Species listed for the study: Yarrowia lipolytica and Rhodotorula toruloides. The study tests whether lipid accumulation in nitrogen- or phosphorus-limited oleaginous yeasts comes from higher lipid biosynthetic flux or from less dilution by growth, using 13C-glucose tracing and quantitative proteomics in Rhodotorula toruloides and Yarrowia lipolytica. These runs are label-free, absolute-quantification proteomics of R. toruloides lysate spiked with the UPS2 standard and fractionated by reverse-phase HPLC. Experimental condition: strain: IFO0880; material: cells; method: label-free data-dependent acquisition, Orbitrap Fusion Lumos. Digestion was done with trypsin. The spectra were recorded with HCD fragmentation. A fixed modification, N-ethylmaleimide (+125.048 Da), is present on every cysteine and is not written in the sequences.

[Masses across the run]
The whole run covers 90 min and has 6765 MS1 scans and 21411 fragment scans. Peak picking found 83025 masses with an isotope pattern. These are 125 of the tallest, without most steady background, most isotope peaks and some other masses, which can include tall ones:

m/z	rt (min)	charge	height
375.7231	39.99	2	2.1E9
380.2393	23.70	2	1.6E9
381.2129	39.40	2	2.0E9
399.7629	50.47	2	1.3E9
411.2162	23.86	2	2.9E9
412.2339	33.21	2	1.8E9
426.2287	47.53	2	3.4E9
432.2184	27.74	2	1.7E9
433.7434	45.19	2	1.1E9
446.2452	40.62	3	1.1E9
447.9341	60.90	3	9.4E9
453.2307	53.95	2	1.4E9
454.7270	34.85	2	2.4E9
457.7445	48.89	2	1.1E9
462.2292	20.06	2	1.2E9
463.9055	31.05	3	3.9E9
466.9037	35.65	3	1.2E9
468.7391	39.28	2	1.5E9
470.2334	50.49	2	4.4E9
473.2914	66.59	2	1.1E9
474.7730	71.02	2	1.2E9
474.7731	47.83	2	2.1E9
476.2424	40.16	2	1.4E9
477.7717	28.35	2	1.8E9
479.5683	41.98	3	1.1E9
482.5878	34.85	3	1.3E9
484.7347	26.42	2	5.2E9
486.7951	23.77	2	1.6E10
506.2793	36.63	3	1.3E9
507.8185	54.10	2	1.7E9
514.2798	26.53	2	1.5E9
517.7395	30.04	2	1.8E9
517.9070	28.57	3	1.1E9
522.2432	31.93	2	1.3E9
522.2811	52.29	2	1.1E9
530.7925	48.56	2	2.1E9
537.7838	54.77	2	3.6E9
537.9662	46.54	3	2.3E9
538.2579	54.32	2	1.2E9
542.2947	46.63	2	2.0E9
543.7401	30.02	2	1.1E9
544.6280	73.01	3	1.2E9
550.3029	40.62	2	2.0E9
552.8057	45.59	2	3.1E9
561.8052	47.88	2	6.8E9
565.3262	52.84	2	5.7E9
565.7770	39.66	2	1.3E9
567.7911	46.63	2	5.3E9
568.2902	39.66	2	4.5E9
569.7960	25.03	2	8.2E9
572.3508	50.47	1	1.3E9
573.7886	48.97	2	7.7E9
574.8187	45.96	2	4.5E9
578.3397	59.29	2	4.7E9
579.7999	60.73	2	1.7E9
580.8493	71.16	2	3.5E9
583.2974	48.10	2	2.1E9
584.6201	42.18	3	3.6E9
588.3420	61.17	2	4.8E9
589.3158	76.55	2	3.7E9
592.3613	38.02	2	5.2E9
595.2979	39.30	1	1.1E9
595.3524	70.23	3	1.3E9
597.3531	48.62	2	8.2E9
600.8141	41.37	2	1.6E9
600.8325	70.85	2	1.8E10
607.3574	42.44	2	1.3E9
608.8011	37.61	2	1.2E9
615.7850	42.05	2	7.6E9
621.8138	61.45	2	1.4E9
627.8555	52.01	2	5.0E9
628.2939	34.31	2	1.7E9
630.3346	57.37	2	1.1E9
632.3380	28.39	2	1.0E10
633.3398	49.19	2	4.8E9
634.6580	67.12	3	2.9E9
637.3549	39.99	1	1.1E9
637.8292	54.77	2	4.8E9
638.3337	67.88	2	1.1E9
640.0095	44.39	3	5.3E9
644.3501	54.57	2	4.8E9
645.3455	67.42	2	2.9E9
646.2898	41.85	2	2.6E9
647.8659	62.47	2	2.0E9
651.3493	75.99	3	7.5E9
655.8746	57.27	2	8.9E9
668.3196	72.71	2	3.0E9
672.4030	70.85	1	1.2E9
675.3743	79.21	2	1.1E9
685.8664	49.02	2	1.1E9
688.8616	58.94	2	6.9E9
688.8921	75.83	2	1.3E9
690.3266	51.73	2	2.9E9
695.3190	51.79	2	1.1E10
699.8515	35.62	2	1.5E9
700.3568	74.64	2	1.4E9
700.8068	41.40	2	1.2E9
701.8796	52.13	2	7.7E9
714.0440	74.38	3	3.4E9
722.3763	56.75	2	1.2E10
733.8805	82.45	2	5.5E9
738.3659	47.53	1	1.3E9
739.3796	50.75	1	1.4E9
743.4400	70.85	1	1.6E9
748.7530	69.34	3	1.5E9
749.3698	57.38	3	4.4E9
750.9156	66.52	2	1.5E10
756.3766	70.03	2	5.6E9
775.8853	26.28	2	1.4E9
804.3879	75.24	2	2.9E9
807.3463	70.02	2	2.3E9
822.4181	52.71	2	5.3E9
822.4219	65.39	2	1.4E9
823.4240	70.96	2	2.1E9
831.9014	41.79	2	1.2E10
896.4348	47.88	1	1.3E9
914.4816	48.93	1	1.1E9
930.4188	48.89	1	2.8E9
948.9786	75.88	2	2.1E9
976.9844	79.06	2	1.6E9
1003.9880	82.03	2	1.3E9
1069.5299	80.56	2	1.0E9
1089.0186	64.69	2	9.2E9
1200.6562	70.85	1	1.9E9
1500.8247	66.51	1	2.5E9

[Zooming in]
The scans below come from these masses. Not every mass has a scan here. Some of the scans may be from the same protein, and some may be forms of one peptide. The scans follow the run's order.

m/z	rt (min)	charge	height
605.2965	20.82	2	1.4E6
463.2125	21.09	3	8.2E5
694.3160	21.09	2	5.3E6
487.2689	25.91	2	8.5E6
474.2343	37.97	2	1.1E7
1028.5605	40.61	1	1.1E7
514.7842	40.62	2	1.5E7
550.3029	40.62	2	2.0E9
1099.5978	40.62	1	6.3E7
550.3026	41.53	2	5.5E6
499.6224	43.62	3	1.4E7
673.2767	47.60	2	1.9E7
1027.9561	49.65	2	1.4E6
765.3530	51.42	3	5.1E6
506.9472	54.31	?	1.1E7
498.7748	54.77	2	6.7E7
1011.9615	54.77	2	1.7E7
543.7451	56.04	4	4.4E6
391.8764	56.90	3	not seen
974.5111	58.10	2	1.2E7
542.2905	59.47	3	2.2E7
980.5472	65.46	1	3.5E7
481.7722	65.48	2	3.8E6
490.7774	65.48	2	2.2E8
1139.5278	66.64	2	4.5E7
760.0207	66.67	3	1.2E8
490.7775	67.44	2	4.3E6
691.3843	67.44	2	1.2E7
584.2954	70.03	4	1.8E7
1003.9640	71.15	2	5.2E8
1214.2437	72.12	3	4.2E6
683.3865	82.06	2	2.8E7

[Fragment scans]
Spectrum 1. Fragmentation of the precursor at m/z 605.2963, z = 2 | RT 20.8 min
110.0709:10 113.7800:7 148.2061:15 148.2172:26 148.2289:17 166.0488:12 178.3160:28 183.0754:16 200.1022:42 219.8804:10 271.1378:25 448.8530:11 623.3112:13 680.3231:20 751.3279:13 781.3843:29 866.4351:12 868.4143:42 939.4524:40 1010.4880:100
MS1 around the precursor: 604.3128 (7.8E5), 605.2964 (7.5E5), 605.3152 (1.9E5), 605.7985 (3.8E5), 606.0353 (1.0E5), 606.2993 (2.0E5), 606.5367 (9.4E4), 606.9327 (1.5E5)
Fragment ions: 623.3112: y7+, 680.3231: y8+ +G, 781.3843: y9+ +T, 868.4143: y10+ +S, 939.4524: y11+ +A, 1010.4880: y12+ +A, 200.1022: b2+ +AQ, 271.1378: b3+ +A, 183.0754: b2-NH3+
Putative IDs:
#1 AQAASTGFGASGGK	probable
Source protein: UDP-glucose 4-epimerase (FGENESH: predicted gene_1.533, A0A0K3C7N3)

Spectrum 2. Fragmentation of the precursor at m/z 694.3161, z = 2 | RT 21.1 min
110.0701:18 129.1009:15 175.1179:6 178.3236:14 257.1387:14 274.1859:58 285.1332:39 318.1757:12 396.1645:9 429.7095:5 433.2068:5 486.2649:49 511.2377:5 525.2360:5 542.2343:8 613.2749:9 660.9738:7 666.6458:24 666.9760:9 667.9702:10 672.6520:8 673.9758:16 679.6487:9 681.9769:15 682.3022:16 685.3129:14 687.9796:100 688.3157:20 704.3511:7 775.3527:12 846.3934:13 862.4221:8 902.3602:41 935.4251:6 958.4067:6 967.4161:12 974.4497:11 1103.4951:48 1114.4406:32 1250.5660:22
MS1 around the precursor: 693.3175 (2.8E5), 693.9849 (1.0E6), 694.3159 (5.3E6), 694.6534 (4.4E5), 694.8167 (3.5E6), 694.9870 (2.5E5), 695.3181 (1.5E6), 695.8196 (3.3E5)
Fragment ions: 175.1179: y1+ +R, 274.1859: y2+ +V, 486.2649: y4+ +PD, 688.3157: y6+ +SD, 775.3527: y7+ +S, 846.3934: y8+ +A, 974.4497: y9+ +Q, 1103.4951: y10+ +E, 1250.5660: y11+ +F, 285.1332: b2+ +HF, 542.2343: b4+ +EQ, 613.2749: b5+ +A, 902.3602: b8+ +SSD, 1114.4406: b10+ +PD, 396.1645: b3-H2O+, 257.1387: a2+, 685.3129: precursor-H2O++, 110.0701: immonium H
Putative IDs:
#1 HFEQASSDPDVR	confident
Source protein: ClpP/crotonase-like domain-containing protein (AAT19DRAFT_11907, A0A2T0AEQ3)

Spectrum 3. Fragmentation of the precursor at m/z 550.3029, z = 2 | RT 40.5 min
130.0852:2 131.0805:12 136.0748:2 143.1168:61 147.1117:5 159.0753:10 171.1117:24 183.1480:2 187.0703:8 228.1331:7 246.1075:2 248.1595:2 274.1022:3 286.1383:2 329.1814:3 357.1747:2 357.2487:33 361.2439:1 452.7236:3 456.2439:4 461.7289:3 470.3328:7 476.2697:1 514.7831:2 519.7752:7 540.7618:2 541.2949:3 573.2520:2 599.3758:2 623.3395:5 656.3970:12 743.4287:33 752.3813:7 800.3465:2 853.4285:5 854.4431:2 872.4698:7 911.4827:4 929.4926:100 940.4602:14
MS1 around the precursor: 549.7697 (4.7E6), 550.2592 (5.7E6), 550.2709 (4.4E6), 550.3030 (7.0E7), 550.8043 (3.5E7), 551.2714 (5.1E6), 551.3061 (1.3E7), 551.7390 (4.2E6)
Fragment ions: 147.1117: y1+ +K, 357.2487: y3+ +PI, 470.3328: y4+ +I, 599.3758: y5+ +E, 656.3970: y6+ +G, 743.4287: y7+ +S, 872.4698: y8+ +E, 929.4926: y9+ +G, 514.7831: y10++ +V, 171.1117: b2+ +AV, 228.1331: b3+ +G, 357.1747: b4+ +E, 130.0852: y1-NH3+, 911.4827: y9-H2O+, 456.2439: y9-H2O++, 143.1168: a2+, 329.1814: a4+, 541.2949: precursor-H2O++, 159.0753: int(GE-CO), 187.0703: int(GE), 274.1022: int(GES), 286.1383: int(VGE)
Putative IDs:
#1 AVGESGEIPIK	confident
Source protein: UDP-glucose 4-epimerase (FGENESH: predicted gene_1.533, A0A0K3C7N3)

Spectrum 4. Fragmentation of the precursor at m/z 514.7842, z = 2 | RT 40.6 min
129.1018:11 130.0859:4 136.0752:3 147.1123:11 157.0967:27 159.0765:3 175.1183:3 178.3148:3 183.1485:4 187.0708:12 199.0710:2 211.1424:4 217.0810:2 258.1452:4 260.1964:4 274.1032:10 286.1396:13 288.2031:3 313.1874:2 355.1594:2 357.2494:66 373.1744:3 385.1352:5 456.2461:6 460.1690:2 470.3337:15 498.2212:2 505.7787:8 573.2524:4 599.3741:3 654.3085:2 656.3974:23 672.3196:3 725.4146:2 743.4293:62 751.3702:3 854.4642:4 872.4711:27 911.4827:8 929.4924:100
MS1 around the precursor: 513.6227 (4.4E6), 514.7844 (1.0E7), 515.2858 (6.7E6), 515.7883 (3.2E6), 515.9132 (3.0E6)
Against scan 3, the neutral mass is about 71.04 Da lighter. The two peak together, so the shorter may have broken off the longer in the ion source. The peaks in common include scan 3's y1+, y3+, y4+, y5+, y6+, y7+, y8+ and y9+. Moved by the same mass: that scan's b3+ to 157.0967 (b2+ here), b4+ to 286.1396 (b3+ here).
Fragment ions: 147.1123: y1+ +K, 260.1964: y2+ +I, 357.2494: y3+ +P, 470.3337: y4+ +I, 599.3741: y5+ +E, 656.3974: y6+ +G, 743.4293: y7+ +S, 872.4711: y8+ +E, 929.4924: y9+ +G, 157.0967: b2+ +VG, 286.1396: b3+ +E, 373.1744: b4+ +S, 672.3196: b7+ +GEI, 130.0859: y1-NH3+, 725.4146: y7-H2O+, 854.4642: y8-H2O+, 911.4827: y9-H2O+, 456.2461: y9-H2O++, 355.1594: b4-H2O+, 654.3085: b7-H2O+, 129.1018: a2+, 258.1452: a3+, 505.7787: precursor-H2O++, 159.0765: int(GE-CO), 183.1485: int(IP-CO), 187.0708: int(GE), 199.0710: int(ES-H2O), 211.1424: int(IP), 217.0810: int(ES), 274.1032: int(GES)
Putative IDs:
#1 VGESGEIPIK	confident
Source protein: UDP-glucose 4-epimerase (FGENESH: predicted gene_1.533, A0A0K3C7N3)

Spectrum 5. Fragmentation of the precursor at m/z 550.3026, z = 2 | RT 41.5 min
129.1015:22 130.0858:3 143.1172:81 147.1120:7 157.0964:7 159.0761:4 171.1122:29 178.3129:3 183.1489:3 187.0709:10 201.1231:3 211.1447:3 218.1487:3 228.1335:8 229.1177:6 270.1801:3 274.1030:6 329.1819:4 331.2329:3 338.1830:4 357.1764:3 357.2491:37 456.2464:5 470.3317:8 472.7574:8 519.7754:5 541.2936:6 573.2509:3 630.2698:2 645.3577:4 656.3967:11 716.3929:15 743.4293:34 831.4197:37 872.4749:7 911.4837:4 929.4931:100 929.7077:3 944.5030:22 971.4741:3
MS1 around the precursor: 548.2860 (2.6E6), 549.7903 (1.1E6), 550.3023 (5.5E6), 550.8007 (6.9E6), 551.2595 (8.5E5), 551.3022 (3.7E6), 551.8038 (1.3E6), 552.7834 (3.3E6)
Same precursor as scan 3. The peaks in common include scan 3's b4+, y1+, y3+, y4+, y6+, y7+, y8+ and y9+.
Fragment ions: 147.1120: y1+ +K, 357.2491: y3+ +PI, 470.3317: y4+ +I, 656.3967: y6+ +GE, 743.4293: y7+ +S, 872.4749: y8+ +E, 929.4931: y9+ +G, 171.1122: b2+ +AV, 228.1335: b3+ +G, 357.1764: b4+ +E, 630.2698: b7+ +SGE, 129.1015: y1-H2O+, 130.0858: y1-NH3+, 911.4837: y9-H2O+, 456.2464: y9-H2O++, 143.1172: a2+, 329.1819: a4+, 541.2936: precursor-H2O++, 157.0964: int(VG), 159.0761: int(GE-CO), 183.1489: int(IP-CO), 187.0709: int(GE), 211.1447: int(IP), 274.1030: int(GES)
Putative IDs:
#1 AVGESGEIPIK	confident
Source protein: UDP-glucose 4-epimerase (FGENESH: predicted gene_1.533, A0A0K3C7N3)

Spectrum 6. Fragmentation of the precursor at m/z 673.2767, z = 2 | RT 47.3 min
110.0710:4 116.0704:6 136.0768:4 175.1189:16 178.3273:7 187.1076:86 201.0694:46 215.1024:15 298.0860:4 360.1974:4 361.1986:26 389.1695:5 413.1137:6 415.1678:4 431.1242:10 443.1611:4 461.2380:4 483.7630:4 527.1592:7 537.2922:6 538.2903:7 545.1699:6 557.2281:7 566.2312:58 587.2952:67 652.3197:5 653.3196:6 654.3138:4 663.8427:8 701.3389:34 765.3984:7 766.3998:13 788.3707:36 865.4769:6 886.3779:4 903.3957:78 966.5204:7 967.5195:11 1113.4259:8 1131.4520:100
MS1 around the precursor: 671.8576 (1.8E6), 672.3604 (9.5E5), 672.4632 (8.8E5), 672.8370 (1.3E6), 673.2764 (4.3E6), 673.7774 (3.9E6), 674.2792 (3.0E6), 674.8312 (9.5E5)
Fragment ions: 175.1189: y1+ +R, 361.1986: y2+ +W, 587.2952: y4+ +PE, 701.3389: y5+ +N, 788.3707: y6+ +S, 903.3957: y7+ +D, 1131.4520: y8+ +C, 566.2312: y8++, 215.1024: b2+ +DV, 443.1611: b3+ +C, 886.3779: y7-NH3+, 557.2281: y8-H2O++, 187.1076: a2+, 415.1678: a3+, 413.1137: int(CDS-H2O), 431.1242: int(CDS), 545.1699: int(CDSN)
Putative IDs:
#1 DVCDSNPEWR	confident
Source protein: UDP-glucose 4-epimerase (FGENESH: predicted gene_1.533, A0A0K3C7N3)

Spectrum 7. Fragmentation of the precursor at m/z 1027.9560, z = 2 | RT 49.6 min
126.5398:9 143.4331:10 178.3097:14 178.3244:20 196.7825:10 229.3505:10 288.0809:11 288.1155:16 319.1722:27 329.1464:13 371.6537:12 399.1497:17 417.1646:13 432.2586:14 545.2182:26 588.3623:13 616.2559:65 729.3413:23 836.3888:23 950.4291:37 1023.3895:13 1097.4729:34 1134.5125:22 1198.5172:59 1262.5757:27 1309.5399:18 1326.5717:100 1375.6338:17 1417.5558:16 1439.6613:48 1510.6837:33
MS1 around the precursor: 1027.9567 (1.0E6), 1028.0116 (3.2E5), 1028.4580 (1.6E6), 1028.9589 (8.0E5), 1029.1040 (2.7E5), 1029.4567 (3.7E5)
Fragment ions: 319.1722: y3+ +GSR, 432.2586: y4+ +L, 836.3888: y7+ +GEW[Dioxidation], 950.4291: y8+ +N, 1097.4729: y9+ +M[Oxidation], 1198.5172: y10+ +T, 1326.5717: y11+ +Q, 1439.6613: y12+ +I, 1510.6837: y13+ +A, 288.1155: b3+ +TDA, 417.1646: b4+ +E, 545.2182: b5+ +Q, 616.2559: b6+ +A, 729.3413: b7+ +I, 1134.5125: y10-CH4SO+, 1262.5757: y11-CH4SO+, 1309.5399: y11-NH3+, 399.1497: b4-H2O+, 329.1464: int(AEQ)
Putative IDs:
#1 TDAEQAIQTM[Oxidation]NGEW[Dioxidation]LGSR	probable
Source protein: BY PROTMAP: gi|472581238|gb|EMS18982.1| polyadenylate-binding protein [Rhodosporidium toruloides NP11] gi|647399965|emb|CDR44981.1| RHTO0S10e03862g1_1 [Rhodosporidium toruloides] (FGENESH: predicted gene_6.245, A0A0K3CFW4)

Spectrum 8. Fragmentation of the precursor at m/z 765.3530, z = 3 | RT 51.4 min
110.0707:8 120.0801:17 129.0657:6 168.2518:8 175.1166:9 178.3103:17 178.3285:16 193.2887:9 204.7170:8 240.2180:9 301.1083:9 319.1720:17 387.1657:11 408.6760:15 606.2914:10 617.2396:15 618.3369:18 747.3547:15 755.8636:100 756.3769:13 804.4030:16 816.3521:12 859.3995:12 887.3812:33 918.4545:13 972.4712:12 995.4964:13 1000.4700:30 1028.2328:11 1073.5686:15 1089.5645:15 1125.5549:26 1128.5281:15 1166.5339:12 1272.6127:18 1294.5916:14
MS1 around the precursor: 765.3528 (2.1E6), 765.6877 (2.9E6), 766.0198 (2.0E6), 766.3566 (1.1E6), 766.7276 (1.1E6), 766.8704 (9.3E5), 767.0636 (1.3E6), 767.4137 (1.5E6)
Fragment ions: 175.1166: y1+ +R, 319.1720: y3+ +GS, 618.3369: y5+ +WL, 804.4030: y7+ +GE, 918.4545: y8+ +N, 1166.5339: y10+ +TM[Oxidation], 1294.5916: y11+ +Q, 816.3521: b7+, 408.6760: b7++, 887.3812: b8+ +A, 1000.4700: b9+ +I, 1128.5281: b10+ +Q, 859.3995: y15-H2O++, 606.2914: b11-H2O++, 972.4712: a9+
Putative IDs:
#1 DRTDAEQAIQTM[Oxidation]NGEWLGSR	probable
Source protein: BY PROTMAP: gi|472581238|gb|EMS18982.1| polyadenylate-binding protein [Rhodosporidium toruloides NP11] gi|647399965|emb|CDR44981.1| RHTO0S10e03862g1_1 [Rhodosporidium toruloides] (FGENESH: predicted gene_6.245, A0A0K3CFW4)

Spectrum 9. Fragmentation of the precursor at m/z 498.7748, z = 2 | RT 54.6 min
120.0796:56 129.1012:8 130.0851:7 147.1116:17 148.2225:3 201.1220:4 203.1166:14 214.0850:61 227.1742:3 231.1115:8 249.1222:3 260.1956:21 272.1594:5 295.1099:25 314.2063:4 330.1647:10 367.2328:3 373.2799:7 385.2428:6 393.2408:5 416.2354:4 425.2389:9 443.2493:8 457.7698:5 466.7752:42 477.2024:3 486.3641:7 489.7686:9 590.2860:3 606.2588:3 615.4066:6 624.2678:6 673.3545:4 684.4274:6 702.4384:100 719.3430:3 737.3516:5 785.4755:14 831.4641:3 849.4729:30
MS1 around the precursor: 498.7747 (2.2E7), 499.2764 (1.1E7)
Fragment ions: 147.1116: y1+ +K, 260.1956: y2+ +L, 373.2799: y3+ +I, 486.3641: y4+ +L, 615.4066: y5+ +E, 702.4384: y6+ +S, 849.4729: y7+ +M[Oxidation], 425.2389: y7++, 295.1099: b2+ +FM[Oxidation], 624.2678: b5+ +SEL, 737.3516: b6+ +I, 129.1012: y1-H2O+, 130.0851: y1-NH3+, 684.4274: y6-H2O+, 785.4755: y7-CH4SO+, 831.4641: y7-H2O+, 393.2408: y7-CH4SO++, 416.2354: y7-H2O++, 231.1115: b2-CH4SO+, 606.2588: b5-H2O+, 673.3545: b6-CH4SO+, 719.3430: b6-H2O+, 466.7752: precursor-CH4SO++, 489.7686: precursor-H2O++, 227.1742: int(LI), 330.1647: int(SEL), 443.2493: int(SELI), 477.2024: int(M[Oxidation]SEL), 120.0796: immonium F
Putative IDs:
#1 FM[Oxidation]SELILK	confident
Source protein: UDP-glucose 4-epimerase (FGENESH: predicted gene_1.533, A0A0K3C7N3)

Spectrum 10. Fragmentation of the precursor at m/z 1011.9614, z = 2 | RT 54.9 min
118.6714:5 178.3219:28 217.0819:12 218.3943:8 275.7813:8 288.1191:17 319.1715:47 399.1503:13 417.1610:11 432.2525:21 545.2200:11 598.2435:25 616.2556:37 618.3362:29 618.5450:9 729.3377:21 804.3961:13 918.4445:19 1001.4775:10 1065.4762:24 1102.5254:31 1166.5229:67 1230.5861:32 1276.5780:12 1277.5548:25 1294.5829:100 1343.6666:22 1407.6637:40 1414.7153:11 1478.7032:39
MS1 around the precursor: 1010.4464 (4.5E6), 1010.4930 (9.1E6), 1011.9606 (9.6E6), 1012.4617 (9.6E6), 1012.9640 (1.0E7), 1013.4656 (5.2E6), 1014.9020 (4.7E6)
Relative to scan 7, this peptide measures about 31.99 Da lighter. Shared peaks include that scan's b3+, b4+, b5+, b6+, b7+, y3+ and y4+. Moved by the same mass: that scan's y7+ to 804.3961, y8+ to 918.4445, y9+ to 1065.4762, y10+ to 1166.5229, y11+ to 1294.5829.
Fragment ions: 319.1715: y3+ +GSR, 432.2525: y4+ +L, 618.3362: y5+ +W, 804.3961: y7+ +GE, 918.4445: y8+ +N, 1065.4762: y9+ +M[Oxidation], 1166.5229: y10+ +T, 1294.5829: y11+ +Q, 1407.6637: y12+ +I, 1478.7032: y13+ +A, 217.0819: b2+ +TD, 288.1191: b3+ +A, 417.1610: b4+ +E, 545.2200: b5+ +Q, 616.2556: b6+ +A, 729.3377: b7+ +I, 1001.4775: y9-CH4SO+, 1102.5254: y10-CH4SO+, 1230.5861: y11-CH4SO+, 1276.5780: y11-H2O+, 1277.5548: y11-NH3+, 1343.6666: y12-CH4SO+, 399.1503: b4-H2O+, 598.2435: b6-H2O+
Putative IDs:
#1 TDAEQAIQTM[Oxidation]NGEWLGSR	confident
Source protein: BY PROTMAP: gi|472581238|gb|EMS18982.1| polyadenylate-binding protein [Rhodosporidium toruloides NP11] gi|647399965|emb|CDR44981.1| RHTO0S10e03862g1_1 [Rhodosporidium toruloides] (FGENESH: predicted gene_6.245, A0A0K3CFW4)

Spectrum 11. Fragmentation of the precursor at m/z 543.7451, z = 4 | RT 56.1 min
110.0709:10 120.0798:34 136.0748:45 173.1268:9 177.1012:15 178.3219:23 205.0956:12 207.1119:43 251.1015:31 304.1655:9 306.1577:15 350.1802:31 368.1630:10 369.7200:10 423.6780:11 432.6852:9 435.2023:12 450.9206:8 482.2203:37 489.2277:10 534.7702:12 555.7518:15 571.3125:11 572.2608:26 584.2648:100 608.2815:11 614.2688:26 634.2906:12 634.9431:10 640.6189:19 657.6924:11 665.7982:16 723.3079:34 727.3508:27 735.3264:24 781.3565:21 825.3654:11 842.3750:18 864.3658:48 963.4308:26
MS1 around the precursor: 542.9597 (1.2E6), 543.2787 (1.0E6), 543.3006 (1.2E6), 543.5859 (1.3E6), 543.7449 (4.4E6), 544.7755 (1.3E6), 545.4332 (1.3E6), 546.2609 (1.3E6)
Fragment ions: 306.1577: y2+ +MR, 435.2023: y3+ +E, 572.2608: y4+ +H, 735.3264: y5+ +Y, 368.1630: y5++, 864.3658: y6+ +E, 432.6852: y6++, 963.4308: y7+ +V, 482.2203: y7++, 555.7518: y8++ +F, 584.2648: y9++ +G, 665.7982: y10++ +Y, 723.3079: y11++ +N[Deamidated], 614.2688: b6+, 727.3508: b7+ +I, 842.3750: b8+ +N[Deamidated], 423.6780: y6-H2O++, 207.1119: a2+, 177.1012: int(GF-CO), 205.0956: int(GF), 304.1655: int(GFV), 110.0709: immonium H, 120.0798: immonium F, 136.0748: immonium Y
Putative IDs:
#1 SFQHGGIN[Deamidated]YGFVEYHEMR	confident
Source protein: BY PROTMAP: gi|472581238|gb|EMS18982.1| polyadenylate-binding protein [Rhodosporidium toruloides NP11] gi|647399965|emb|CDR44981.1| RHTO0S10e03862g1_1 [Rhodosporidium toruloides] (FGENESH: predicted gene_6.245, A0A0K3CFW4)

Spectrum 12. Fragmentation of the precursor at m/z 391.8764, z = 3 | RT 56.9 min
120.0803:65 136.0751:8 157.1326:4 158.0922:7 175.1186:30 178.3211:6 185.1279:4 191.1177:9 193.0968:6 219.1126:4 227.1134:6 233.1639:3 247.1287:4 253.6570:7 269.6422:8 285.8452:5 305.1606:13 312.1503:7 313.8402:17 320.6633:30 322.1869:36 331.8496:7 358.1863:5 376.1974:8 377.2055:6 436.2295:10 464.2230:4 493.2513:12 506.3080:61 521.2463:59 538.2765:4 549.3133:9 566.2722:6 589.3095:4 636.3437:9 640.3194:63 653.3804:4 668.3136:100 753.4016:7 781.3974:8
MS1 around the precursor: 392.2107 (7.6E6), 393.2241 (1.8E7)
Fragment ions: 175.1186: y1+ +R, 322.1869: y2+ +F, 506.3080: y4+ +LA, 253.6570: y4++, 653.3804: y5+ +F, 464.2230: b4+, 521.2463: b5+ +G, 668.3136: b6+ +F, 781.3974: b7+ +L, 158.0922: y1-NH3+, 305.1606: y2-NH3+, 376.1974: y3-NH3+, 636.3437: y5-NH3+, 227.1134: b2-NH3+, 436.2295: a4+, 493.2513: a5+, 640.3194: a6+, 753.4016: a7+, 157.1326: int(LA-CO), 185.1279: int(LA), 191.1177: int(AF-CO), 219.1126: int(AF), 120.0803: immonium F, 136.0751: immonium Y
Putative IDs:
#1 SRGYGFLAFR	confident
Source protein: BY PROTMAP: gi|472581238|gb|EMS18982.1| polyadenylate-binding protein [Rhodosporidium toruloides NP11] gi|647399965|emb|CDR44981.1| RHTO0S10e03862g1_1 [Rhodosporidium toruloides] (FGENESH: predicted gene_6.245, A0A0K3CFW4)

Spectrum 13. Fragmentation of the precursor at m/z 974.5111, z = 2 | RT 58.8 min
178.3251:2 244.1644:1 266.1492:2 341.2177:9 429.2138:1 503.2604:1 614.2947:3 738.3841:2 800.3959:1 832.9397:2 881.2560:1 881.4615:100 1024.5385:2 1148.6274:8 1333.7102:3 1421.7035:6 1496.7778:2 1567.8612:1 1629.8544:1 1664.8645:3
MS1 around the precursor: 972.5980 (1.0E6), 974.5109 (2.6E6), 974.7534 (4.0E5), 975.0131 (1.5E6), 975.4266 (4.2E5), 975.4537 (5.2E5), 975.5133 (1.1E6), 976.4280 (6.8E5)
Fragment ions: 244.1644: y2+ +PK, 341.2177: y3+ +P, 738.3841: y8+, 1148.6274: y12+, 1333.7102: y14+ +GQ, 1496.7778: y15+ +Y, 1664.8645: y17+ +PA, 832.9397: y17++, 881.4615: y18++ +P, 800.3959: b8+, 266.1492: b3-H2O+, 429.2138: int(PPAY), 614.2947: int(PPAYGQ)
Putative IDs:
#1 SVPPAYGQPSLLGPGGEPPK	probable
Source protein: BY PROTMAP: gi|472581238|gb|EMS18982.1| polyadenylate-binding protein [Rhodosporidium toruloides NP11] gi|647399965|emb|CDR44981.1| RHTO0S10e03862g1_1 [Rhodosporidium toruloides] (FGENESH: predicted gene_6.245, A0A0K3CFW4)

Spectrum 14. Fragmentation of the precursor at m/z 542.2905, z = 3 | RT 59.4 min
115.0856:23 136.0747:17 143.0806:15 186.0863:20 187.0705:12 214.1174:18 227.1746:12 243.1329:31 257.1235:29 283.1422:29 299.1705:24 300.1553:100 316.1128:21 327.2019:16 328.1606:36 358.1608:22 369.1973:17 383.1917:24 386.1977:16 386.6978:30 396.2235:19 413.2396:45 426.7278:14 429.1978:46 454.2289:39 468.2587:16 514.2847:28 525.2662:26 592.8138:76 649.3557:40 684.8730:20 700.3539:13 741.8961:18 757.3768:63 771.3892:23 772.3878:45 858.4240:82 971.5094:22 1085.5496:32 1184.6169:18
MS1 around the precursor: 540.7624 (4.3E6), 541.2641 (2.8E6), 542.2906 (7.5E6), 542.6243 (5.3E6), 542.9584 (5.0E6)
Fragment ions: 369.1973: y3+ +HGR, 300.1553: y5++ +MV, 700.3539: y6+ +T, 757.3768: y7+ +G, 858.4240: y8+ +T, 971.5094: y9+ +L, 1085.5496: y10+ +N, 1184.6169: y11+ +V, 592.8138: y11++, 649.3557: y12++ +I, 684.8730: y13++ +A, 741.8961: y14++ +N, 143.0806: b2+ +AA, 257.1235: b3+ +N, 328.1606: b4+ +A, 115.0856: a2+, 186.0863: int(AN), 214.1174: int(VN), 299.1705: int(NAI), 327.2019: int(IVN)
Putative IDs:
#1 AANAIVNLTGTMVHGR	confident
Source protein: BY PROTMAP: gi|472581238|gb|EMS18982.1| polyadenylate-binding protein [Rhodosporidium toruloides NP11] gi|647399965|emb|CDR44981.1| RHTO0S10e03862g1_1 [Rhodosporidium toruloides] (FGENESH: predicted gene_6.245, A0A0K3CFW4)

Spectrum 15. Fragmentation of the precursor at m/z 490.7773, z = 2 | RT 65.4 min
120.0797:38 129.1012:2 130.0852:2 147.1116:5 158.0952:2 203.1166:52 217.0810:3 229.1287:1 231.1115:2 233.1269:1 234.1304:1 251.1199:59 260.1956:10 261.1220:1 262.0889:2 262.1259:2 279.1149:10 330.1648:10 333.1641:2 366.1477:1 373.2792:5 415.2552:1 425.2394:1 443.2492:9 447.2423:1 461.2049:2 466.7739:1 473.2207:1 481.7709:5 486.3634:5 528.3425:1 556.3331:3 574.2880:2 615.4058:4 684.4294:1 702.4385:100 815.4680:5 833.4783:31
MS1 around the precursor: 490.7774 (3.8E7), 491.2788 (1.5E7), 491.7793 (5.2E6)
Relative to scan 9, the neutral mass is about 16.00 Da lighter. The peaks in common include scan 9's y1+, y2+, y3+, y4+, y5+ and y6+. Moved by the same mass: scan 9's b2+ to 279.1149, y7+ to 833.4783.
Fragment ions: 147.1116: y1+ +K, 260.1956: y2+ +L, 373.2792: y3+ +I, 486.3634: y4+ +L, 615.4058: y5+ +E, 702.4385: y6+ +S, 833.4783: y7+ +M, 279.1149: b2+ +FM, 366.1477: b3+ +S, 129.1012: y1-H2O+, 130.0852: y1-NH3+, 684.4294: y6-H2O+, 815.4680: y7-H2O+, 251.1199: a2+, 481.7709: precursor-H2O++, 217.0810: int(SE), 330.1648: int(SEL), 443.2492: int(SELI), 461.2049: int(MSEL), 120.0797: immonium F
Putative IDs:
#1 FMSELILK	confident
Source protein: UDP-glucose 4-epimerase (FGENESH: predicted gene_1.533, A0A0K3C7N3)

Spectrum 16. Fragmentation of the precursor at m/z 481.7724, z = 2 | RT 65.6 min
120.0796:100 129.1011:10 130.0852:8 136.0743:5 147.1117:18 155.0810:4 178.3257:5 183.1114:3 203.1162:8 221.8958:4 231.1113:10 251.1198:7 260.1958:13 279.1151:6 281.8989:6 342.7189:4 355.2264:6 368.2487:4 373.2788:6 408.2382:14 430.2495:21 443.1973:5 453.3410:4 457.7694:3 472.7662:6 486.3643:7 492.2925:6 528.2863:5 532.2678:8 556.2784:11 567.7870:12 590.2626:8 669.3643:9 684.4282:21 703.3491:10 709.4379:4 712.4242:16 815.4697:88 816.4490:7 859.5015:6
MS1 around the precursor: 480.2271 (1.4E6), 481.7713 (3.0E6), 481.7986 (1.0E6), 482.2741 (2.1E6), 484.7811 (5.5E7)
Compared with scan 15, the neutral mass is about 18.01 Da lighter. The peaks in common include scan 15's b2+, y1+, y2+, y3+ and y4+. Shifted by that mass: that scan's y6+ to 684.4282, y7+ to 815.4697.
Fragment ions: 147.1117: y1+ +K, 260.1958: y2+ +L, 373.2788: y3+ +I, 486.3643: y4+ +L, 684.4282: y6+ +S[Dehydrated]E, 342.7189: y6++, 815.4697: y7+ +M, 408.2382: y7++, 279.1151: b2+ +FM, 590.2626: b5+ +S[Dehydrated]EL, 703.3491: b6+ +I, 129.1011: y1-H2O+, 130.0852: y1-NH3+, 251.1198: a2+, 472.7662: precursor-H2O++, 443.1973: int(MS[Dehydrated]EL), 120.0796: immonium F
Putative IDs:
#1 FMS[Dehydrated]ELILK	possible
#2 FMSE[Dehydrated]LILK	possible
These differ only in where the modification sits.
Source protein: UDP-glucose 4-epimerase (FGENESH: predicted gene_1.533, A0A0K3C7N3)

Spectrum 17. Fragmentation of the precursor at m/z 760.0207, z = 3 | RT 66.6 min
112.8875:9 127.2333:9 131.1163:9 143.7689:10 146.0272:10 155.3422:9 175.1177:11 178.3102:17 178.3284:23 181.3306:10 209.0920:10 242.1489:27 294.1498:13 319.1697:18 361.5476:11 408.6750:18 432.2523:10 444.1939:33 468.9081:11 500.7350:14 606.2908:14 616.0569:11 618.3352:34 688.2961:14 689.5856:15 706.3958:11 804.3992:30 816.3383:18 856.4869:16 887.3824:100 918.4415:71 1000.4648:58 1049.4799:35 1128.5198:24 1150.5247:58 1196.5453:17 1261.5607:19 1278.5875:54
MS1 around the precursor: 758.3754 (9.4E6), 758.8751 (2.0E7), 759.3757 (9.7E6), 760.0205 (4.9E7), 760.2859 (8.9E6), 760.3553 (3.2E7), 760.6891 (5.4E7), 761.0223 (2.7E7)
Against scan 8, the neutral mass is about 16.00 Da lighter. Recurring here: scan 8's b8+, b9+, b10+, y1+, y3+, y5+, y7+ and y8+. Shifted by that mass: that scan's y10+ to 1150.5247, y11+ to 1278.5875.
Fragment ions: 175.1177: y1+ +R, 319.1697: y3+ +GS, 432.2523: y4+ +L, 618.3352: y5+ +W, 804.3992: y7+ +GE, 918.4415: y8+ +N, 1049.4799: y9+ +M, 1150.5247: y10+ +T, 1278.5875: y11+ +Q, 816.3383: b7+, 408.6750: b7++, 887.3824: b8+ +A, 444.1939: b8++, 1000.4648: b9+ +I, 500.7350: b9++, 1128.5198: b10+ +Q, 1261.5607: y11-NH3+, 606.2908: b11-H2O++, 242.1489: int(IQ)
Putative IDs:
#1 DRTDAEQAIQTMNGEWLGSR	confident
Source protein: BY PROTMAP: gi|472581238|gb|EMS18982.1| polyadenylate-binding protein [Rhodosporidium toruloides NP11] gi|647399965|emb|CDR44981.1| RHTO0S10e03862g1_1 [Rhodosporidium toruloides] (FGENESH: predicted gene_6.245, A0A0K3CFW4)

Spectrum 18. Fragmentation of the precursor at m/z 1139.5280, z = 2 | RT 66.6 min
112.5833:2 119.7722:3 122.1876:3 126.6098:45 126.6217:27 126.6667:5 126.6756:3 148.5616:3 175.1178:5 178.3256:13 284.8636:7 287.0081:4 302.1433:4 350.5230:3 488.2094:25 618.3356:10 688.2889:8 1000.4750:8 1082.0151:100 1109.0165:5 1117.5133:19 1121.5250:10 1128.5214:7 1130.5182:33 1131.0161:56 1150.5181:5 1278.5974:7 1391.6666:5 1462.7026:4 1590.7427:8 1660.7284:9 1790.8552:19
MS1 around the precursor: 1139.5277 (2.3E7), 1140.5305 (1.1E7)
Same neutral mass as scan 17, at another charge and at about the same time. The peaks in common include scan 17's b9+, b10+, y1+, y5+, y10+ and y11+.
Fragment ions: 175.1178: y1+ +R, 618.3356: y5+, 1150.5181: y10+, 1278.5974: y11+ +Q, 1391.6666: y12+ +I, 1462.7026: y13+ +A, 1590.7427: y14+ +Q, 1790.8552: y16+ +AE, 1082.0151: y19++ +RTD, 488.2094: b4+, 688.2889: b6+ +AE, 1000.4750: b9+ +QAI, 1128.5214: b10+ +Q, 1660.7284: b15+, 302.1433: y3-NH3+, 1130.5182: precursor-H2O++, 1131.0161: precursor-NH3++
Putative IDs:
#1 DRTDAEQAIQTMNGEWLGSR	probable
Source protein: BY PROTMAP: gi|472581238|gb|EMS18982.1| polyadenylate-binding protein [Rhodosporidium toruloides NP11] gi|647399965|emb|CDR44981.1| RHTO0S10e03862g1_1 [Rhodosporidium toruloides] (FGENESH: predicted gene_6.245, A0A0K3CFW4)

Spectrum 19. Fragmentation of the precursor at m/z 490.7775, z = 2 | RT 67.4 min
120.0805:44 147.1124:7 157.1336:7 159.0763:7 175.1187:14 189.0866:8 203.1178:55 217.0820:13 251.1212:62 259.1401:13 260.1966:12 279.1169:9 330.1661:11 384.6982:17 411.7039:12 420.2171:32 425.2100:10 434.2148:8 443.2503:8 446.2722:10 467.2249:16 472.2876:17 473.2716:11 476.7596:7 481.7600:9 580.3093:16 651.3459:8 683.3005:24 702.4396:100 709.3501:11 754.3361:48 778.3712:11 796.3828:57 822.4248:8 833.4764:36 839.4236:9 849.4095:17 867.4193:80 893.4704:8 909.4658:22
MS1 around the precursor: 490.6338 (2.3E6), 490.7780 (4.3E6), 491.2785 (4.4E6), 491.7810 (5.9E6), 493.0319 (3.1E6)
Same precursor as scan 15, but 2 min later. Shared peaks include that scan's b2+, y1+, y2+, y6+ and y7+.
Fragment ions: 147.1124: y1+ +K, 260.1966: y2+ +L, 702.4396: y6+, 833.4764: y7+ +M, 279.1169: b2+ +FM, 251.1212: a2+, 330.1661: int(SEL), 443.2503: int(SELI), 120.0805: immonium F
Putative IDs:
#1 FMSELILK	probable
Source protein: UDP-glucose 4-epimerase (FGENESH: predicted gene_1.533, A0A0K3C7N3)

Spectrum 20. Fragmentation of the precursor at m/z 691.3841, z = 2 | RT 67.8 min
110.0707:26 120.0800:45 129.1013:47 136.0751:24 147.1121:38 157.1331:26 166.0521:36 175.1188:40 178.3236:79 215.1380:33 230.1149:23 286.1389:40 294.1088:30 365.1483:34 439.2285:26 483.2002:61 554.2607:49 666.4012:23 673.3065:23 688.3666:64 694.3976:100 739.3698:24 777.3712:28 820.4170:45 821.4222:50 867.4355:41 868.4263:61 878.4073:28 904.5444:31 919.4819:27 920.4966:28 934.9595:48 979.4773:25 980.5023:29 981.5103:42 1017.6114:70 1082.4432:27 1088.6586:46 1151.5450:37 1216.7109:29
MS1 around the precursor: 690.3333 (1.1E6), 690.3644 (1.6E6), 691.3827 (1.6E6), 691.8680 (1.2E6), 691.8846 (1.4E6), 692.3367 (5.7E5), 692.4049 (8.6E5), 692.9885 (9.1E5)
Fragment ions: 166.0521: y1+ +M[Oxidation], 294.1088: y2+ +Q, 365.1483: y3+ +A, 688.3666: y6+ +PLL, 694.3976: b7+, 904.5444: b9+ +PL, 1017.6114: b10+ +L, 1088.6586: b11+ +A, 1216.7109: b12+ +Q, 230.1149: y2-CH4SO+, 666.4012: a7+
Putative IDs:
#1 GRPGNLVPLLAQM[Oxidation]	likely
Source protein: UDP-glucose 4-epimerase (FGENESH: predicted gene_1.533, A0A0K3C7N3), if the peptide is right

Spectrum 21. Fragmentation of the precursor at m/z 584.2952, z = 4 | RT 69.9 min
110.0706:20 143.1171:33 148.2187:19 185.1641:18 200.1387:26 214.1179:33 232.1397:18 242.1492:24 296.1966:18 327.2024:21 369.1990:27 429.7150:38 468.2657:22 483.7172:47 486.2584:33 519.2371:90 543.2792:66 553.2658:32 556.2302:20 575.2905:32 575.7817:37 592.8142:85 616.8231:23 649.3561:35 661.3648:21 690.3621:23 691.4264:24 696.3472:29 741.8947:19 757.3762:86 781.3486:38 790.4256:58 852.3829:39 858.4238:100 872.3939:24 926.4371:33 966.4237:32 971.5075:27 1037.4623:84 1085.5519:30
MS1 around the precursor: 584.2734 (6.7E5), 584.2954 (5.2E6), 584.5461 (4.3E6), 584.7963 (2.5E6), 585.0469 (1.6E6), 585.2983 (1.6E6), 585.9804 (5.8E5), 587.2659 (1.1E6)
Compared with scan 14, the neutral mass is about 709.30 Da heavier. The peaks in common include scan 14's y3+, y7+, y8+, y9+, y10+, y11++, y12++ and y14++. Moved by the same mass: that scan's b2+ to 852.3829 (b8+ here), b3+ to 966.4237 (b9+ here), b4+ to 1037.4623 (b10+ here).
Fragment ions: 232.1397: y2+ +GR, 369.1990: y3+ +H, 468.2657: y4+ +V, 757.3762: y7+ +GTM, 858.4238: y8+ +T, 429.7150: y8++, 971.5075: y9+ +L, 486.2584: y9++, 1085.5519: y10+ +N, 543.2792: y10++, 592.8142: y11++ +V, 649.3561: y12++ +I, 741.8947: y14++ +NA, 781.3486: b7+, 852.3829: b8+ +A, 966.4237: b9+ +N, 483.7172: b9++, 1037.4623: b10+ +A, 519.2371: b10++, 575.7817: b11++ +I, 214.1179: int(VN), 327.2024: int(IVN), 110.0706: immonium H
Putative IDs:
#1 LDTHENAANAIVNLTGTMVHGR	confident
Source protein: BY PROTMAP: gi|472581238|gb|EMS18982.1| polyadenylate-binding protein [Rhodosporidium toruloides NP11] gi|647399965|emb|CDR44981.1| RHTO0S10e03862g1_1 [Rhodosporidium toruloides] (FGENESH: predicted gene_6.245, A0A0K3CFW4)

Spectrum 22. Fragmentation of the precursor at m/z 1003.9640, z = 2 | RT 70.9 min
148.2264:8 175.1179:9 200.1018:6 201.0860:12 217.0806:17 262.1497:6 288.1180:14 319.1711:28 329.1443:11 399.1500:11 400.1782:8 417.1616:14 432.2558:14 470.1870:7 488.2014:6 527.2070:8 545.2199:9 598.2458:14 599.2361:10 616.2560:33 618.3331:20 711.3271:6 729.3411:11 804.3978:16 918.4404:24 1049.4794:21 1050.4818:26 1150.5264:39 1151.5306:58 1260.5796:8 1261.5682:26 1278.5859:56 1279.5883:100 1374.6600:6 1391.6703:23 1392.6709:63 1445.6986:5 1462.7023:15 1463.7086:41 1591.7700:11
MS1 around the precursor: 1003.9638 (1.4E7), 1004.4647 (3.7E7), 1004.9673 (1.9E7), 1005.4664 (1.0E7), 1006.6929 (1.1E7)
Compared with scan 10, this peptide measures about 15.99 Da lighter. Recurring here: that scan's b5+, b6+, b7+, y3+, y4+, y5+, y7+ and y8+. Moved by the same mass: scan 10's y9+ to 1049.4794, y10+ to 1150.5264, y11+ to 1278.5859, y12+ to 1391.6703, y13+ to 1462.7023.
Fragment ions: 175.1179: y1+ +R, 262.1497: y2+ +S, 319.1711: y3+ +G, 432.2558: y4+ +L, 618.3331: y5+ +W, 804.3978: y7+ +GE, 918.4404: y8+ +N, 1049.4794: y9+ +M, 1150.5264: y10+ +T, 1278.5859: y11+ +Q, 1391.6703: y12+ +I, 1462.7023: y13+ +A, 217.0806: b2+ +TD, 288.1180: b3+ +A, 417.1616: b4+ +E, 545.2199: b5+ +Q, 616.2560: b6+ +A, 729.3411: b7+ +I, 1260.5796: y11-H2O+, 1261.5682: y11-NH3+, 399.1500: b4-H2O+, 527.2070: b5-H2O+, 598.2458: b6-H2O+, 711.3271: b7-H2O+, 200.1018: int(QA), 201.0860: int(AE), 329.1443: int(AEQ), 400.1782: int(AEQA), 1050.4818: y9+ isotope
Putative IDs:
#1 TDAEQAIQTMNGEWLGSR	confident
Source protein: BY PROTMAP: gi|472581238|gb|EMS18982.1| polyadenylate-binding protein [Rhodosporidium toruloides NP11] gi|647399965|emb|CDR44981.1| RHTO0S10e03862g1_1 [Rhodosporidium toruloides] (FGENESH: predicted gene_6.245, A0A0K3CFW4)

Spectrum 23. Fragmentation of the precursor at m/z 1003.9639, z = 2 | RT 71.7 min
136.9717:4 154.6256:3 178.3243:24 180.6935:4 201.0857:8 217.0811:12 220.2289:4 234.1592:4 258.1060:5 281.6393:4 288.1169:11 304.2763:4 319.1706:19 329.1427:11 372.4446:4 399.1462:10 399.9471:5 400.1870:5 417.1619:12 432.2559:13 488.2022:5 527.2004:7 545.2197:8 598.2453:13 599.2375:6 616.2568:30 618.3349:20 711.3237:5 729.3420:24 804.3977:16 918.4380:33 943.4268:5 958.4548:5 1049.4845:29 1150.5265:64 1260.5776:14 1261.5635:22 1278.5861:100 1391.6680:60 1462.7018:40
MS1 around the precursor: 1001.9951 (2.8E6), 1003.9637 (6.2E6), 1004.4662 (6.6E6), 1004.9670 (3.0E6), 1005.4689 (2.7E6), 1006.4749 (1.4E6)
Same precursor as scan 22. Recurring here: scan 22's y5+, y7+, y8+, y9+, y10+, y11+, y12+ and y13+.
Fragment ions: 319.1706: y3+ +GSR, 432.2559: y4+ +L, 618.3349: y5+ +W, 804.3977: y7+ +GE, 918.4380: y8+ +N, 1049.4845: y9+ +M, 1150.5265: y10+ +T, 1278.5861: y11+ +Q, 1391.6680: y12+ +I, 1462.7018: y13+ +A, 217.0811: b2+ +TD, 288.1169: b3+ +A, 417.1619: b4+ +E, 545.2197: b5+ +Q, 616.2568: b6+ +A, 729.3420: b7+ +I, 958.4548: b9+ +QT, 1261.5635: y11-NH3+, 399.1462: b4-H2O+, 527.2004: b5-H2O+, 598.2453: b6-H2O+, 599.2375: b6-NH3+, 711.3237: b7-H2O+, 201.0857: int(AE), 258.1060: int(EQ), 329.1427: int(AEQ)
Putative IDs:
#1 TDAEQAIQTMNGEWLGSR	confident
Source protein: BY PROTMAP: gi|472581238|gb|EMS18982.1| polyadenylate-binding protein [Rhodosporidium toruloides NP11] gi|647399965|emb|CDR44981.1| RHTO0S10e03862g1_1 [Rhodosporidium toruloides] (FGENESH: predicted gene_6.245, A0A0K3CFW4)

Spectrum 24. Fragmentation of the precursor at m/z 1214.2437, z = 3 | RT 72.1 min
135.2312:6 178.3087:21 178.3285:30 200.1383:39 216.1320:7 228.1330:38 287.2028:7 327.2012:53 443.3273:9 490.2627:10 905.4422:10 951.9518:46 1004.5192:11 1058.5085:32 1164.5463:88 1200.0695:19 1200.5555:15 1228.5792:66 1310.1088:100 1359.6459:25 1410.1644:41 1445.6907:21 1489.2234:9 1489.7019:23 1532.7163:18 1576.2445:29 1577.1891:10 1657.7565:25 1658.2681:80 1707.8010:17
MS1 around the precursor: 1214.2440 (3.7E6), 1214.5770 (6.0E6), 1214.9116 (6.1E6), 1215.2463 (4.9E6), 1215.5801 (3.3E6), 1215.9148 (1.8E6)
Fragment ions: 951.9518: y16++, 1058.5085: y18++ +NV, 1164.5463: y20++ +PD, 1200.0695: y21++ +A, 1228.5792: y22++ +G, 1310.1088: y23++ +Y, 1359.6459: y24++ +V, 1410.1644: y25++ +T, 1445.6907: y26++ +A, 1489.2234: y27++ +S, 1532.7163: y28++ +S, 1576.2445: y29++ +S, 1657.7565: y30++ +Y, 228.1330: b2+ +NL, 327.2012: b3+ +V, 490.2627: b4+ +Y, 905.4422: b9-H2O+, 1004.5192: b10-H2O+, 200.1383: a2+, 1658.2681: y30++ isotope
Putative IDs:
#1 NLVYSSSATVYGAPDNVPISESSPLRPESCYGR	probable
Source protein: UDP-glucose 4-epimerase (FGENESH: predicted gene_1.533, A0A0K3C7N3)

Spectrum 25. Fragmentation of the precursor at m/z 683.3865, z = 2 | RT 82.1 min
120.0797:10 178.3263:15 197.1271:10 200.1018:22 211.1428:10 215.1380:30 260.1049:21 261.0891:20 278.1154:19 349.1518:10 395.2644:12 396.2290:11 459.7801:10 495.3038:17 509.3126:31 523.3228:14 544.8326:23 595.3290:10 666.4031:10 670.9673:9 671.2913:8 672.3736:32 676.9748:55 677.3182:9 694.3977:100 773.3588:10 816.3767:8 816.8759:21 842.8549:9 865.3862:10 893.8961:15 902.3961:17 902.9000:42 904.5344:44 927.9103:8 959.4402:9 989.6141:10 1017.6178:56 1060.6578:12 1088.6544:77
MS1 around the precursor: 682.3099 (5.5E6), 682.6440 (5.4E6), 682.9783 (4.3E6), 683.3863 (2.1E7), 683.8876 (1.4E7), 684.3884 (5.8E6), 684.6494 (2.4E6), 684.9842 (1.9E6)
Fragment ions: 278.1154: y2+ +QM, 349.1518: y3+ +A, 672.3736: y6+ +PLL, 595.3290: b6+, 694.3977: b7+ +V, 396.2290: b8++ +P, 904.5344: b9+ +L, 1017.6178: b10+ +L, 509.3126: b10++, 1088.6544: b11+ +A, 544.8326: b11++, 260.1049: y2-H2O+, 261.0891: y2-NH3+, 666.4031: a7+, 1060.6578: a11+, 197.1271: int(VP), 200.1018: int(AQ), 211.1428: int(PL), 395.2644: int(PLLA), 523.3228: int(PLLAQ)
Putative IDs:
#1 GRPGNLVPLLAQM	confident
Source protein: UDP-glucose 4-epimerase (FGENESH: predicted gene_1.533, A0A0K3C7N3)

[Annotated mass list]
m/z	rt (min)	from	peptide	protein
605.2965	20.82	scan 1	AQAASTGFGASGGK	UDP-glucose 4-epimerase (A0A0K3C7N3)
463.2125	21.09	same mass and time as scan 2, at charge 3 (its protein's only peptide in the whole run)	HFEQASSDPDVR	ClpP/crotonase-like domain-containing protein (A0A2T0AEQ3) (rests on one peptide)
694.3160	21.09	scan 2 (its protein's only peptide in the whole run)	HFEQASSDPDVR	ClpP/crotonase-like domain-containing protein (A0A2T0AEQ3) (rests on one peptide)
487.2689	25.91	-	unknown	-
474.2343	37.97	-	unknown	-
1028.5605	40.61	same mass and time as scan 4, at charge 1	VGESGEIPIK	UDP-glucose 4-epimerase (A0A0K3C7N3)
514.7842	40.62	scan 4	VGESGEIPIK	UDP-glucose 4-epimerase (A0A0K3C7N3)
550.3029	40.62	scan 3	AVGESGEIPIK	UDP-glucose 4-epimerase (A0A0K3C7N3)
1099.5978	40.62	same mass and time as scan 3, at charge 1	AVGESGEIPIK	UDP-glucose 4-epimerase (A0A0K3C7N3)
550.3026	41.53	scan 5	AVGESGEIPIK	UDP-glucose 4-epimerase (A0A0K3C7N3)
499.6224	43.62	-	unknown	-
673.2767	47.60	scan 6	DVCDSNPEWR	UDP-glucose 4-epimerase (A0A0K3C7N3)
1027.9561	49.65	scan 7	TDAEQAIQTM[Oxidation]NGEW[Dioxidation]LGSR	BY PROTMAP: gi|472581238|gb|EMS18982.1| polyadenylate-binding protein [Rhodosporidium toruloides NP11] gi|647399965|emb|CDR44981.1| RHTO0S10e03862g1_1 [Rhodosporidium toruloides] (A0A0K3CFW4)
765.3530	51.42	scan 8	DRTDAEQAIQTM[Oxidation]NGEWLGSR	BY PROTMAP: gi|472581238|gb|EMS18982.1| polyadenylate-binding protein [Rhodosporidium toruloides NP11] gi|647399965|emb|CDR44981.1| RHTO0S10e03862g1_1 [Rhodosporidium toruloides] (A0A0K3CFW4)
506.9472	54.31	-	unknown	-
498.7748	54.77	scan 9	FM[Oxidation]SELILK	UDP-glucose 4-epimerase (A0A0K3C7N3)
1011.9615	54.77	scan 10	TDAEQAIQTM[Oxidation]NGEWLGSR	BY PROTMAP: gi|472581238|gb|EMS18982.1| polyadenylate-binding protein [Rhodosporidium toruloides NP11] gi|647399965|emb|CDR44981.1| RHTO0S10e03862g1_1 [Rhodosporidium toruloides] (A0A0K3CFW4)
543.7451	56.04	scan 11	SFQHGGIN[Deamidated]YGFVEYHEMR	BY PROTMAP: gi|472581238|gb|EMS18982.1| polyadenylate-binding protein [Rhodosporidium toruloides NP11] gi|647399965|emb|CDR44981.1| RHTO0S10e03862g1_1 [Rhodosporidium toruloides] (A0A0K3CFW4)
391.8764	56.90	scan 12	SRGYGFLAFR	BY PROTMAP: gi|472581238|gb|EMS18982.1| polyadenylate-binding protein [Rhodosporidium toruloides NP11] gi|647399965|emb|CDR44981.1| RHTO0S10e03862g1_1 [Rhodosporidium toruloides] (A0A0K3CFW4)
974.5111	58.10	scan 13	SVPPAYGQPSLLGPGGEPPK	BY PROTMAP: gi|472581238|gb|EMS18982.1| polyadenylate-binding protein [Rhodosporidium toruloides NP11] gi|647399965|emb|CDR44981.1| RHTO0S10e03862g1_1 [Rhodosporidium toruloides] (A0A0K3CFW4)
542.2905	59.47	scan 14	AANAIVNLTGTMVHGR	BY PROTMAP: gi|472581238|gb|EMS18982.1| polyadenylate-binding protein [Rhodosporidium toruloides NP11] gi|647399965|emb|CDR44981.1| RHTO0S10e03862g1_1 [Rhodosporidium toruloides] (A0A0K3CFW4)
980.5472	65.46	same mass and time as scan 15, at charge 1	FMSELILK	UDP-glucose 4-epimerase (A0A0K3C7N3)
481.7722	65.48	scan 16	FMS[Dehydrated]ELILK (site uncertain)	UDP-glucose 4-epimerase (A0A0K3C7N3)
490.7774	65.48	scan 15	FMSELILK	UDP-glucose 4-epimerase (A0A0K3C7N3)
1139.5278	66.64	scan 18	DRTDAEQAIQTMNGEWLGSR	BY PROTMAP: gi|472581238|gb|EMS18982.1| polyadenylate-binding protein [Rhodosporidium toruloides NP11] gi|647399965|emb|CDR44981.1| RHTO0S10e03862g1_1 [Rhodosporidium toruloides] (A0A0K3CFW4)
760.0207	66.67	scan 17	DRTDAEQAIQTMNGEWLGSR	BY PROTMAP: gi|472581238|gb|EMS18982.1| polyadenylate-binding protein [Rhodosporidium toruloides NP11] gi|647399965|emb|CDR44981.1| RHTO0S10e03862g1_1 [Rhodosporidium toruloides] (A0A0K3CFW4)
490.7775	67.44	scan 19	FMSELILK	UDP-glucose 4-epimerase (A0A0K3C7N3)
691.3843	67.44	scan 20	GRPGNLVPLLAQM[Oxidation] (uncertain)	UDP-glucose 4-epimerase (A0A0K3C7N3), if the peptide is right
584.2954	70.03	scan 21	LDTHENAANAIVNLTGTMVHGR	BY PROTMAP: gi|472581238|gb|EMS18982.1| polyadenylate-binding protein [Rhodosporidium toruloides NP11] gi|647399965|emb|CDR44981.1| RHTO0S10e03862g1_1 [Rhodosporidium toruloides] (A0A0K3CFW4)
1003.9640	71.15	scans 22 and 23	TDAEQAIQTMNGEWLGSR	BY PROTMAP: gi|472581238|gb|EMS18982.1| polyadenylate-binding protein [Rhodosporidium toruloides NP11] gi|647399965|emb|CDR44981.1| RHTO0S10e03862g1_1 [Rhodosporidium toruloides] (A0A0K3CFW4)
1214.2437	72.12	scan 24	NLVYSSSATVYGAPDNVPISESSPLRPESCYGR	UDP-glucose 4-epimerase (A0A0K3C7N3)
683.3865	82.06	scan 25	GRPGNLVPLLAQM	UDP-glucose 4-epimerase (A0A0K3C7N3)

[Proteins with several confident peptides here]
- Scans 1, 3, 4, 5, 6, 9, 15, 16, 19, 24 and 25: 7 peptides of UDP-glucose 4-epimerase (FGENESH: predicted gene_1.533, A0A0K3C7N3). These scans cover residues 109-119, 142-174, 177-194, 218-230 and 282-295 of its 380 residues. Scan 20 may belong here too.
- Scans 7, 8, 10, 11, 12, 13, 14, 17, 18, 21, 22 and 23: 7 peptides of BY PROTMAP: gi|472581238|gb|EMS18982.1| polyadenylate-binding protein [Rhodosporidium toruloides NP11] gi|647399965|emb|CDR44981.1| RHTO0S10e03862g1_1 [Rhodosporidium toruloides] (FGENESH: predicted gene_6.245, A0A0K3CFW4). These scans cover residues 7-26, 64-81, 160-189 and 285-306 of its 406 residues.